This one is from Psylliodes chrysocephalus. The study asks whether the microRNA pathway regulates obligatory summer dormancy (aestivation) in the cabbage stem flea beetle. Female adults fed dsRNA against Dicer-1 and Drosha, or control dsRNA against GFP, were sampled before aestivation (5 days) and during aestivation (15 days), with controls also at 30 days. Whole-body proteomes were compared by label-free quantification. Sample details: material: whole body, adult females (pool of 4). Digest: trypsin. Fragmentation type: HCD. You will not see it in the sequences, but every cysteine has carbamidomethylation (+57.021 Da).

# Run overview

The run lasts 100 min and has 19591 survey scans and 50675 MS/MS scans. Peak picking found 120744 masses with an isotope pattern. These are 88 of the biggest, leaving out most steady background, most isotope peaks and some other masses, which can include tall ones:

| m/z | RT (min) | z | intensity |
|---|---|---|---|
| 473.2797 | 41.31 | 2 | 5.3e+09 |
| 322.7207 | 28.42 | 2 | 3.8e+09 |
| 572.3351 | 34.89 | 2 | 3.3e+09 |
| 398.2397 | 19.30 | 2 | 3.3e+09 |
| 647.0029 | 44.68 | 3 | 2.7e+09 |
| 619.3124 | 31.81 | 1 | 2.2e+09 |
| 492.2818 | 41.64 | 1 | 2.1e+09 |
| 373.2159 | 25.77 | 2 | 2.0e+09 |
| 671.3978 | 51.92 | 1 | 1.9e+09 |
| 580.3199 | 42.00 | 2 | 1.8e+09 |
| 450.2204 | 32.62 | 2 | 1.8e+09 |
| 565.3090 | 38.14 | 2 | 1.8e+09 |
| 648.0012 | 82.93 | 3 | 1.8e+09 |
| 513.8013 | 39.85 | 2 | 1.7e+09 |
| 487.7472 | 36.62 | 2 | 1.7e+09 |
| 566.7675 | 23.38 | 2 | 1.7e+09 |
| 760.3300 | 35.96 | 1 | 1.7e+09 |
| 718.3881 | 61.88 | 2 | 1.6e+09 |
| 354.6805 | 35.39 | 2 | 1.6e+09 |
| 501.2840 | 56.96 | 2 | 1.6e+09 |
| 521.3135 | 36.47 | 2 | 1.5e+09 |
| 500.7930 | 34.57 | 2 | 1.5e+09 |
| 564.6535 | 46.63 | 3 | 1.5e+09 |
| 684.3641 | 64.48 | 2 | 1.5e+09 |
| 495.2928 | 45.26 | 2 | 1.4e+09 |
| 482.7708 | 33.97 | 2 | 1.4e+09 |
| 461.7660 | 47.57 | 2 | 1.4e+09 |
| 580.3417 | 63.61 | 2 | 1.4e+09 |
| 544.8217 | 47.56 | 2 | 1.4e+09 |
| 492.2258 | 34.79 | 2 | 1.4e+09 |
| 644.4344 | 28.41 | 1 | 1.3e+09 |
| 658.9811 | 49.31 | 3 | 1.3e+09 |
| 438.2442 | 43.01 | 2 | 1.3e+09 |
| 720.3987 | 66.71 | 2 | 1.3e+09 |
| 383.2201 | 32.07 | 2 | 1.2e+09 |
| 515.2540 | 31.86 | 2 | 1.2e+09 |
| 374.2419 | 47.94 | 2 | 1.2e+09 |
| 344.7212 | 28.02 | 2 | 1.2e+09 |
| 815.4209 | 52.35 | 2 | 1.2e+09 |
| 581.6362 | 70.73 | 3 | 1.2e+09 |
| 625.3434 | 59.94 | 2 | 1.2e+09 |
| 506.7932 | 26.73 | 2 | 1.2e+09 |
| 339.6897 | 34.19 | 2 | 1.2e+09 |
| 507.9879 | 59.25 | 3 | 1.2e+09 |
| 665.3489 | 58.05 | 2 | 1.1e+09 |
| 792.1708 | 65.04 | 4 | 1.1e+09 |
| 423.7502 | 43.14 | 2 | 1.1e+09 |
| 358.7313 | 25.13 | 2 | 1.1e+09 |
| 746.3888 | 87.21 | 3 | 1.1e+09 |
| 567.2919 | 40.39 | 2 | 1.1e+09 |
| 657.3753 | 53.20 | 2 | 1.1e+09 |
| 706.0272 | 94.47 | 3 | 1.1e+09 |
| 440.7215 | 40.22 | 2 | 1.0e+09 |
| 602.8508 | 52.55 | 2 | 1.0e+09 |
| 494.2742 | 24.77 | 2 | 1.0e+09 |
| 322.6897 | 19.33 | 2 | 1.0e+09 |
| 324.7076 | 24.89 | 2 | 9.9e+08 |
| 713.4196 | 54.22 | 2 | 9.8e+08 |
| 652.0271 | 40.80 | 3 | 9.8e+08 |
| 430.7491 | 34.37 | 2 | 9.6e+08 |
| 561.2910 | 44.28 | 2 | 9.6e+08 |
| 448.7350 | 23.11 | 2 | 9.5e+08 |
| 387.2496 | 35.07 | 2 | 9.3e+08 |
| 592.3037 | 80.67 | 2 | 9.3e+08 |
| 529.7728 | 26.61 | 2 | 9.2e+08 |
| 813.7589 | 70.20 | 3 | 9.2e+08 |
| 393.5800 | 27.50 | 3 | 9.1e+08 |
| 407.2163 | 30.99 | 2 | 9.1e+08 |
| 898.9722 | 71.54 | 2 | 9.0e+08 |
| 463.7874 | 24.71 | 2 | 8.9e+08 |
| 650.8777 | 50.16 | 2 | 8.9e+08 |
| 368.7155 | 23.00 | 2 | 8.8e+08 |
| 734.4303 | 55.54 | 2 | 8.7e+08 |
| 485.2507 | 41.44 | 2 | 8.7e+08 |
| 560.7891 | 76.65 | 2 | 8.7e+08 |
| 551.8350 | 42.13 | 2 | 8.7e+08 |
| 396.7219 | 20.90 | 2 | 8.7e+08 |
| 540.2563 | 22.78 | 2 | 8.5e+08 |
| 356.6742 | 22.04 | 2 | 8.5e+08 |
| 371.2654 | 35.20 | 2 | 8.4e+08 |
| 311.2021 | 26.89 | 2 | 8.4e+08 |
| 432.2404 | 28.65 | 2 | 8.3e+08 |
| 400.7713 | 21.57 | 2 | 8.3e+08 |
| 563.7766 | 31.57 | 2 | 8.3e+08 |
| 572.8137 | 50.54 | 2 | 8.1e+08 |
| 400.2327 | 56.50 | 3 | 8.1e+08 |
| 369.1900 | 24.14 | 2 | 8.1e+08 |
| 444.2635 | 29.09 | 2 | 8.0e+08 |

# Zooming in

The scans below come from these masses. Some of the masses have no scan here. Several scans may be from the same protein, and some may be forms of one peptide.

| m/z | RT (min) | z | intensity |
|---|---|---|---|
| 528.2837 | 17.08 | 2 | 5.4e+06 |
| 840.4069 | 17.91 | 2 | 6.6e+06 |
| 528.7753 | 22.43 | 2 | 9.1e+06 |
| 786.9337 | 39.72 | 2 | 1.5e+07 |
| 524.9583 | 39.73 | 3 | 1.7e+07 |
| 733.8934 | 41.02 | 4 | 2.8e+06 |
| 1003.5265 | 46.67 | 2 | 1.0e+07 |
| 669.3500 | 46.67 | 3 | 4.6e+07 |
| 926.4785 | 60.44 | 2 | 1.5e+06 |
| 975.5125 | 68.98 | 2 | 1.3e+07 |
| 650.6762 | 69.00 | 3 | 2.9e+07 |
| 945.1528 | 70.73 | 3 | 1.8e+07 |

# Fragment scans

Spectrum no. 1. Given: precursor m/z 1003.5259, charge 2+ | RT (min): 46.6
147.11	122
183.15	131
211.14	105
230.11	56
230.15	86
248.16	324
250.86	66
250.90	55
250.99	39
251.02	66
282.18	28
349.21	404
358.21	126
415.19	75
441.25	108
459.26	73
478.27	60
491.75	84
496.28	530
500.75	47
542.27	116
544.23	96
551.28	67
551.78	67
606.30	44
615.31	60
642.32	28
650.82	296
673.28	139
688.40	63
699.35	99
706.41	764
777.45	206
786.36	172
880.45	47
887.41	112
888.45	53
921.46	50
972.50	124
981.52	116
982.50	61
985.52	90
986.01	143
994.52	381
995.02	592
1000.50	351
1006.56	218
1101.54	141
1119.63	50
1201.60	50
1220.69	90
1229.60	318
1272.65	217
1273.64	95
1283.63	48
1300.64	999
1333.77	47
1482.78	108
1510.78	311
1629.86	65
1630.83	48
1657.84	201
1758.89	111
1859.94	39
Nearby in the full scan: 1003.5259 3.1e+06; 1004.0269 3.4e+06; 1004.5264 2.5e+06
Candidate sequences:
#1 REEEEITITQAPIFTTK (confident)
Fragment annotation:
1300.64  b11
706.41  y6
995.02  p-NH3²⁺
496.28  y4
349.21  y3
994.52  p-H2O²⁺
1000.50  b8
248.16  y2
1229.60  b10
1510.78  b13
650.82  b11²⁺
1006.56  y9
1272.65  a11
777.45  y7
1657.84  b14
786.36  b6
1101.54  b9
673.28  b5
183.15  internal-PI-CO
358.21  internal-PIF
972.50  a8
147.11  y1
542.27  b9-H2O²⁺
887.41  b7
1758.89  b15
1482.78  a13
211.14  internal-PI
699.35  b12²⁺
544.23  b4
1220.69  y11
230.15  y2-H2O
491.75  b8-H2O²⁺
415.19  b3
459.26  internal-PIFT
551.78  b9²⁺ iso1
551.28  b9²⁺
1629.86  a14
688.40  y6-H2O
478.27  y4-H2O
615.31  b10²⁺
230.11  internal-TQ
1119.63  y10
921.46  b16-H2O²⁺
1201.60  a10
500.75  b8²⁺
1333.77  y12
606.30  b10-H2O²⁺
1859.94  b16
282.18  internal-API

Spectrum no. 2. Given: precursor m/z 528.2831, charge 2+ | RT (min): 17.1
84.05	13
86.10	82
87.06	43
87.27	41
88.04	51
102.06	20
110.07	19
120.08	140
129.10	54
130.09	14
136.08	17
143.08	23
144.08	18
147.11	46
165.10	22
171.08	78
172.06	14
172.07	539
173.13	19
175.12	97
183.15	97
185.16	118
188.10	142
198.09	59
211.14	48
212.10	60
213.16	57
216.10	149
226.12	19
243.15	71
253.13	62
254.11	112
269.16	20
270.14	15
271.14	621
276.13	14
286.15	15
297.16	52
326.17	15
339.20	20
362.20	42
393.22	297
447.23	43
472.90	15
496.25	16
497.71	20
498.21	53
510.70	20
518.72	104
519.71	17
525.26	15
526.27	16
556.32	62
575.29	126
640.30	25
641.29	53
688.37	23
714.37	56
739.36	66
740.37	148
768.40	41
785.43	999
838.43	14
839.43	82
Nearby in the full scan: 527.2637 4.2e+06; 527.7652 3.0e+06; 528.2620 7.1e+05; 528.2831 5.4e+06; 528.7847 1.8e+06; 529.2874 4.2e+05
Candidate sequences:
#1 NGVPIQASNR (confident)
Fragment annotation:
785.43  y7
271.14  b3
172.07  b2
393.22  y7²⁺
575.29  y5
254.11  b3-NH3
183.15  internal-PI-CO
175.12  y1
86.10  immonium L/I
243.15  a3
253.13  b3-H2O
211.14  internal-PI
87.06  a1
447.23  y4
768.40  y7-NH3
688.37  y6
339.20  internal-PIQ
144.08  a2
84.05  immonium Q-NH3

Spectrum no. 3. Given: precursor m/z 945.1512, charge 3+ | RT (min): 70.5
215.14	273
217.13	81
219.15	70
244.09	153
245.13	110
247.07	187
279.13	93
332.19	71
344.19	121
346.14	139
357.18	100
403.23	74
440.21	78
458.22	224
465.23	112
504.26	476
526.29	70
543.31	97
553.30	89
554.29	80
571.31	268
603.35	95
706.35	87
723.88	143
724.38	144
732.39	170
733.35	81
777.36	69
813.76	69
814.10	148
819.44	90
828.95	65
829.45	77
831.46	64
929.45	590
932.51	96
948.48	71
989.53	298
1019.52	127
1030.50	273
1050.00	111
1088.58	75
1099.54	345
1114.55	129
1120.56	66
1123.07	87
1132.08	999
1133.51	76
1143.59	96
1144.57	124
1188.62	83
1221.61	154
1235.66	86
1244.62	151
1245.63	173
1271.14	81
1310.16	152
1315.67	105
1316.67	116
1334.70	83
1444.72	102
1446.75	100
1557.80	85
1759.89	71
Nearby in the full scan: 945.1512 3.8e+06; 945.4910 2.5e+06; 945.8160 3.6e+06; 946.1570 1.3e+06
Candidate sequences:
#1 TIENLPEGLTAHLEATLTPVNDPTMR (probable)
Fragment annotation:
1132.08  y21²⁺
929.45  y8
504.26  y4
215.14  b2
1030.50  y9
571.31  b5
458.22  b4
1245.63  y23²⁺
244.09  internal-EN
1310.16  y24²⁺
1316.67  y12 iso1
465.23  y8²⁺
1315.67  y12
1444.72  y13
357.18  internal-IEN
543.31  a5
1143.59  y10
553.30  b5-H2O
1123.07  y21-H2O²⁺
1557.80  y14
1188.62  y22²⁺
554.29  b5-NH3
440.21  b4-H2O

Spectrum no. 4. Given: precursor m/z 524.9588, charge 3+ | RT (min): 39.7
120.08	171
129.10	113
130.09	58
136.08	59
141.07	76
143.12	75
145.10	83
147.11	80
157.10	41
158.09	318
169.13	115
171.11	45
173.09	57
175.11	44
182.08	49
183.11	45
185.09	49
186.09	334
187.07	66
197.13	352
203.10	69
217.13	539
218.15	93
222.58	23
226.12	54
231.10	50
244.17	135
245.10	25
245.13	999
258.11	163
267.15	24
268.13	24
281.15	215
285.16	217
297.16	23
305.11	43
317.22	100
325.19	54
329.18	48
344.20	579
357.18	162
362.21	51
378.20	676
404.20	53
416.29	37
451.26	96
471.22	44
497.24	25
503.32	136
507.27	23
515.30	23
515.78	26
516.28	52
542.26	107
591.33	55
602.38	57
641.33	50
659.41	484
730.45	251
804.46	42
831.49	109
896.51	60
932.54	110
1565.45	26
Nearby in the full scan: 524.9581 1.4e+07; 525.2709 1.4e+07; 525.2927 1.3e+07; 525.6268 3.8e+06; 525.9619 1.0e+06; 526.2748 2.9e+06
Candidate sequences:
#1 NAVGEAVTTAGVSVVAK (confident)
Fragment annotation:
659.41  y7
186.09  b2
158.09  a2
730.45  y8
285.16  b3
258.11  internal-GEA
357.18  internal-AVGE
503.32  y5
129.10  y1-H2O
932.54  y10
831.49  y9
542.26  b6
317.22  y3
218.15  y2
147.11  y1
130.09  y1-NH3
602.38  y6
641.33  b7
329.18  internal-TAGV
471.22  b5
416.29  y4
267.15  b3-H2O
268.13  b3-NH3

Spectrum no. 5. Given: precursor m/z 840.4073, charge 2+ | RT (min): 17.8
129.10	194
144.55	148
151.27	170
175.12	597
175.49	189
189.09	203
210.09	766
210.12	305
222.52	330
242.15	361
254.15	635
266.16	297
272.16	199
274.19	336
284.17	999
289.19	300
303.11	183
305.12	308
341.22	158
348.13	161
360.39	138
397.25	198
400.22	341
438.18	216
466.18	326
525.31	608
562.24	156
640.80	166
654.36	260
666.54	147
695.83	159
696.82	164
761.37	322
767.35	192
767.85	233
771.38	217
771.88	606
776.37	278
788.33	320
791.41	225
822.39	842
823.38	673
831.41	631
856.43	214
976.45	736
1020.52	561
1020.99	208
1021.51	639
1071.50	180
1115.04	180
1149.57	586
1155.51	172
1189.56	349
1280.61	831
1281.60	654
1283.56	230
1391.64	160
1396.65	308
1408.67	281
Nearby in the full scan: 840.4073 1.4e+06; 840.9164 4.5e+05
Candidate sequences:
#1 ASLQMETQHEGALHK (probable)
Fragment annotation:
284.17  y2
1280.61  y11
254.15  b3-H2O
831.41  p-H2O²⁺
525.31  y5
1149.57  y10
1020.52  y9
242.15  internal-GAL
400.22  b4
761.37  y13²⁺
1396.65  b13
266.16  y2-H2O
1408.67  y12
654.36  y6
767.85  b14²⁺ iso1
1283.56  b12
791.41  y7
272.16  b3
397.25  y3
129.10  y1-H2O
767.35  b14²⁺
1155.51  b10
640.80  y11²⁺
1391.64  y12-NH3
695.83  y12-H2O²⁺

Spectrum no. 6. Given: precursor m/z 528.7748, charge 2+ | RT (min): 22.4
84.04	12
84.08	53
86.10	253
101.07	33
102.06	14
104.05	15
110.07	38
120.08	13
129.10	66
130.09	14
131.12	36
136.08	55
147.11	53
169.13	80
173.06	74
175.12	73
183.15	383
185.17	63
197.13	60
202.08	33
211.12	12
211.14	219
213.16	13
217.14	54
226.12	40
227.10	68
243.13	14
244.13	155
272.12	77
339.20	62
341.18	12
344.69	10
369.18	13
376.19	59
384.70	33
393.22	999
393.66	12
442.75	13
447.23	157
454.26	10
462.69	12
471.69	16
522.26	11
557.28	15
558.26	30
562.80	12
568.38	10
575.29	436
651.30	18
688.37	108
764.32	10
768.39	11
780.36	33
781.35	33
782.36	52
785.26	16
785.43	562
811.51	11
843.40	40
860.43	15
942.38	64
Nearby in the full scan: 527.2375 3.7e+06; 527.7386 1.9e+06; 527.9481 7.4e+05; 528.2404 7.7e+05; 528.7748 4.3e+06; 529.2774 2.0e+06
Relative to scan 2, the neutral mass is about 0.98 Da heavier. Shared peaks include scan 2's y1, y4, y5, y6, y7 and y7²⁺. Shifted by that mass: scan 2's b2 to 173.06, b3 to 272.12.
Candidate sequences:
#1 N[+0.9840]GVPIQASNR (confident)
Fragment annotation:
393.22  y7²⁺
785.43  y7
575.29  y5
183.15  internal-PI-CO
86.10  immonium L/I
211.14  internal-PI
447.23  y4
244.13  a3
688.37  y6
169.13  internal-VP-CO
272.12  b3
173.06  b2
175.12  y1
339.20  internal-PIQ
197.13  internal-VP
376.19  y3
101.07  immonium Q
202.08  internal-SN
384.70  y7-NH3²⁺
558.26  y5-NH3
557.28  y5-H2O
442.75  y8²⁺
369.18  b4
341.18  a4
84.04  immonium Q-NH3
768.39  b8
344.69  y6²⁺

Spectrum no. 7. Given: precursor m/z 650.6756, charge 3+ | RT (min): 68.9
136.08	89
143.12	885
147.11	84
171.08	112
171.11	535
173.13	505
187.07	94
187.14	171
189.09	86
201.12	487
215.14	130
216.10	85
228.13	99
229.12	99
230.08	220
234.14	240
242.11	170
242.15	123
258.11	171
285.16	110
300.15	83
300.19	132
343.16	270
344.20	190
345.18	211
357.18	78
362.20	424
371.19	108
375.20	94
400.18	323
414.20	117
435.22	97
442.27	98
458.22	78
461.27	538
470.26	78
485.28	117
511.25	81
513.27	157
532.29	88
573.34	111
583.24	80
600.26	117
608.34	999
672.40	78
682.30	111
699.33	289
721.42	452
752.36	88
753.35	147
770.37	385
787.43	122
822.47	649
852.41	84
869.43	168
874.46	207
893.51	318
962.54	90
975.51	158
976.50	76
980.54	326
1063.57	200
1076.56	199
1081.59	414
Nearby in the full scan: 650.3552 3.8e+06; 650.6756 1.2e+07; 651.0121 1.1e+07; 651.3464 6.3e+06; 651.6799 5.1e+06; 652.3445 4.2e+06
Candidate sequences:
#1 AVNDLGEAVTSATLFVQSK (confident)
Fragment annotation:
608.34  y5
143.12  a2
822.47  y7
461.27  y4
171.11  b2
173.13  internal-VT-CO
201.12  internal-VT
721.42  y6
362.20  y3
1081.59  y10
770.37  b8
980.54  y9
400.18  b4
893.51  y8
699.33  b7
343.16  internal-NDL
234.14  y2
230.08  internal-ND
345.18  y3-NH3
1063.57  y10-H2O
344.20  y3-H2O
187.14  internal-TL-CO
258.11  internal-GEA
869.43  b9
975.51  p²⁺
513.27  b5
753.35  b8-NH3
215.14  internal-TL
485.28  a5
171.08  internal-TS-H2O
682.30  b7-NH3
285.16  b3
229.12  internal-DL
228.13  internal-VQ
375.20  internal-FVQ
187.07  internal-GE
962.54  y9-H2O
752.36  b8-H2O
532.29  y10-H2O²⁺
189.09  internal-TS
216.10  internal-QS
852.41  b9-NH3
147.11  y1
300.15  internal-LGE
357.18  internal-GEAV

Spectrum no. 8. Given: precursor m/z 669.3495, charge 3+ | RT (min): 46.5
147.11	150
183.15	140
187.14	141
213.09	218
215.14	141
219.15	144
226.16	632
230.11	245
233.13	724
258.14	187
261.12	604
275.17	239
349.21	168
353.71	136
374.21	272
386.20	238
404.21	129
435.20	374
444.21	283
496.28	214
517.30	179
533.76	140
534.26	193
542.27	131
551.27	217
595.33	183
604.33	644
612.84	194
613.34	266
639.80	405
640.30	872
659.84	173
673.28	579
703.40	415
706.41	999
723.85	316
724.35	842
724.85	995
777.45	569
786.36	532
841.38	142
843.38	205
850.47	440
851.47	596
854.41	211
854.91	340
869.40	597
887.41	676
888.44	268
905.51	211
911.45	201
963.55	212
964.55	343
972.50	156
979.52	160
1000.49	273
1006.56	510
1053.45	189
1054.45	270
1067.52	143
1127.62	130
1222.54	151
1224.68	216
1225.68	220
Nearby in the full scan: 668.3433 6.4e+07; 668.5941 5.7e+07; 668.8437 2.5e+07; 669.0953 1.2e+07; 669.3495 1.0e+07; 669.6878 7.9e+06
The same neutral mass as scan 1, at another charge and at about the same time. Shared peaks include that scan's b8, b9²⁺, y1, y3, y4, y6, y7 and y9.
Candidate sequences:
#1 REEEEITITQAPIFTTK (probable)
Fragment annotation:
706.41  y6
887.41  b7
869.40  b7-H2O
673.28  b5
777.45  y7
786.36  b6
1006.56  y9
435.20  b7-H2O²⁺
444.21  b7²⁺
1000.49  b8
551.27  b9²⁺
496.28  y4
905.51  y8
349.21  y3
972.50  a8
147.11  y1
353.71  y6²⁺
542.27  b9-H2O²⁺
Probably co-isolated: PKPAKQEGDDPDPAPYLFVSLEQK [z=4] - b2 226.16, y2 275.17, y3 404.21, y4 517.30, y5 604.33, y6 703.40, y7 850.47, y8 963.55

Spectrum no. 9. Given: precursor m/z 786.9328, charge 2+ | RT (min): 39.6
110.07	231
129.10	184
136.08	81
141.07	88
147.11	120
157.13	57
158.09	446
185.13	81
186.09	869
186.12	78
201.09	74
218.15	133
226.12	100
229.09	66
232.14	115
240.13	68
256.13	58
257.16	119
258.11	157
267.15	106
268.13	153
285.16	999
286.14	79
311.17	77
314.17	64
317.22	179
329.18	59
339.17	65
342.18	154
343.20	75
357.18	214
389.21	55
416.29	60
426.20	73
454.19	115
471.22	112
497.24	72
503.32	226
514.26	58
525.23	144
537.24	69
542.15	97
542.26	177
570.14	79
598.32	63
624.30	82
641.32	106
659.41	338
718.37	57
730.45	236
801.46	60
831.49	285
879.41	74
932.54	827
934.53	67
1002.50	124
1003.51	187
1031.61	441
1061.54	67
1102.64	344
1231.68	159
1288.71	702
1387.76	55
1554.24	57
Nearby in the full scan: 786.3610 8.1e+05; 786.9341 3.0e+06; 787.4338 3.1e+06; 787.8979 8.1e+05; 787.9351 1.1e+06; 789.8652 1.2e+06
Same neutral mass as scan 4, at another charge and at about the same time. Recurring here: that scan's y2, y3, y4, y5, y7, y8, y9 and y10.
Candidate sequences:
#1 NAVGEAVTTAGVSVVAK (confident)
Fragment annotation:
285.16  b3
186.09  b2
932.54  y10
1288.71  y14
158.09  a2
1031.61  y11
1102.64  y12
659.41  y7
831.49  y9
730.45  y8
503.32  y5
357.18  internal-AVGE
129.10  y1-H2O
317.22  y3
542.26  b6
1231.68  y13
258.11  internal-GEA
342.18  b4
268.13  b3-NH3
525.23  b6-NH3
218.15  y2
147.11  y1
257.16  a3
454.19  b5-NH3
471.22  b5
267.15  b3-H2O
641.32  b7
624.30  b7-NH3
286.14  internal-VGE
343.20  internal-GVSV
201.09  internal-EA
416.29  y4
329.18  internal-TAGV
514.26  a6

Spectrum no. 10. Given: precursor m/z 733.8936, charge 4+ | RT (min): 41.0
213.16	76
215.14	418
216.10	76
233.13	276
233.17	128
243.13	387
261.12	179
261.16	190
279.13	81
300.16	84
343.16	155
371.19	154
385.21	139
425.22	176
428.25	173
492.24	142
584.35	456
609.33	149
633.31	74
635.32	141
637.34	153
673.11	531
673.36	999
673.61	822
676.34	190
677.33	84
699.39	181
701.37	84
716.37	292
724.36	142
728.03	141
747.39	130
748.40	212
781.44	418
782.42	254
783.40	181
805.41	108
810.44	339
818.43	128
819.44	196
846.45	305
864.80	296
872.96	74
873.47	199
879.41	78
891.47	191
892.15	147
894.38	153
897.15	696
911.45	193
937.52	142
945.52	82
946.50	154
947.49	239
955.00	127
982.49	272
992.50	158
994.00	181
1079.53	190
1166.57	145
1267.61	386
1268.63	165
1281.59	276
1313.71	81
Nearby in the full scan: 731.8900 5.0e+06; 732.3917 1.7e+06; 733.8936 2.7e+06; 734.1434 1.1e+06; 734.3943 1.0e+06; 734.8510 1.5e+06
Candidate sequences:
#1 IEPYLDTNLKVEWLHNGKPLTTGHR as its M+1 isotope (probable)
Fragment annotation:
673.36  y23⁴⁺ iso1
673.61  y23⁴⁺ iso2
897.15  y23³⁺
673.11  y23⁴⁺
215.14  a2
781.44  y7
243.13  b2
810.44  y21³⁺
864.80  y22³⁺
873.47  y15²⁺ iso1
609.33  y11²⁺
1313.71  y12-NH3
872.96  y15²⁺

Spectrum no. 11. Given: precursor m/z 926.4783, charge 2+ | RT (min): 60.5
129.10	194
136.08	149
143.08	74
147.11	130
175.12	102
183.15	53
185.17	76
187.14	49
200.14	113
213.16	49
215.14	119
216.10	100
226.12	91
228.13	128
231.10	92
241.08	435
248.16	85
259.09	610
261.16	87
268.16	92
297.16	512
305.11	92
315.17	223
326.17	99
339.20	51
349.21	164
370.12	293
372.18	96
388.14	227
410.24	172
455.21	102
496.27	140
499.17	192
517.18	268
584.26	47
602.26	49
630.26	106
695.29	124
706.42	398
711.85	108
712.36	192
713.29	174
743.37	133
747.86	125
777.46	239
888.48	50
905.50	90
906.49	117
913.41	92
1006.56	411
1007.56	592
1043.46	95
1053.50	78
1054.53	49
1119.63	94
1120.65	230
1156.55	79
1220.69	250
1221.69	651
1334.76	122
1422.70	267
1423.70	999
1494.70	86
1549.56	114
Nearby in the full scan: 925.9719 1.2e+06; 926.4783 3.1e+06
Candidate sequences:
#1 EEEEITITQAPIFTTK as its M+2 isotope (confident)
Fragment annotation:
1221.69  y11 iso1
259.09  b2
1007.56  y9 iso1
297.16  internal-QAP
241.08  b2-H2O
1006.56  y9
706.42  y6
370.12  b3-H2O
517.18  b4
1220.69  y11
777.46  y7
1120.65  y10 iso1
388.14  b3
129.10  y1-H2O
499.17  b4-H2O
713.29  b6-H2O
410.24  internal-QAPI
349.21  y3
496.27  y4
147.11  y1
630.26  b5
372.18  internal-EEI
1119.63  y10
231.10  a2
905.50  y8
248.16  y2
888.48  y8-NH3
602.26  a5

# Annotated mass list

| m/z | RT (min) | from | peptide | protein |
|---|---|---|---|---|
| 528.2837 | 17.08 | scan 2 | NGVPIQASNR | Titin (A0A9P0D1M7) |
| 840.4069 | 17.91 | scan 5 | ASLQMETQHEGALHK | Titin (A0A9P0D1M7) |
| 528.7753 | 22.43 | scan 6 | N[+0.9840]GVPIQASNR | Titin (A0A9P0D1M7) |
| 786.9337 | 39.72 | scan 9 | NAVGEAVTTAGVSVVAK | Titin (A0A9P0D1M7) |
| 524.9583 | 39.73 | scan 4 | NAVGEAVTTAGVSVVAK | Titin (A0A9P0D1M7) |
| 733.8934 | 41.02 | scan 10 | IEPYLDTNLKVEWLHNGKPLTTGHR as its M+1 isotope | Titin (A0A9P0D1M7) |
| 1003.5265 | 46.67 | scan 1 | REEEEITITQAPIFTTK | Titin (A0A9P0D1M7) |
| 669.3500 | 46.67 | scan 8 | REEEEITITQAPIFTTK | Titin (A0A9P0D1M7) |
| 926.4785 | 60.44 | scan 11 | EEEEITITQAPIFTTK as its M+2 isotope | Titin (A0A9P0D1M7) |
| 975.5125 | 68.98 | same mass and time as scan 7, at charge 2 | AVNDLGEAVTSATLFVQSK | Titin (A0A9P0D1M7) |
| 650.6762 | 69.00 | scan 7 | AVNDLGEAVTSATLFVQSK | Titin (A0A9P0D1M7) |
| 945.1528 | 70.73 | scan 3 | TIENLPEGLTAHLEATLTPVNDPTMR | Titin (A0A9P0D1M7) |

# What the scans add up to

- Scans 1, 2, 3, 4, 5, 6, 7, 8, 9, 10 and 11: 8 peptides of Titin (PSYICH_LOCUS13344, A0A9P0D1M7). These scans cover residues 1709-1718, 1747-1780, 1793-1809, 1828-1852, 1946-1971 and 2017-2033 of its 4818 residues.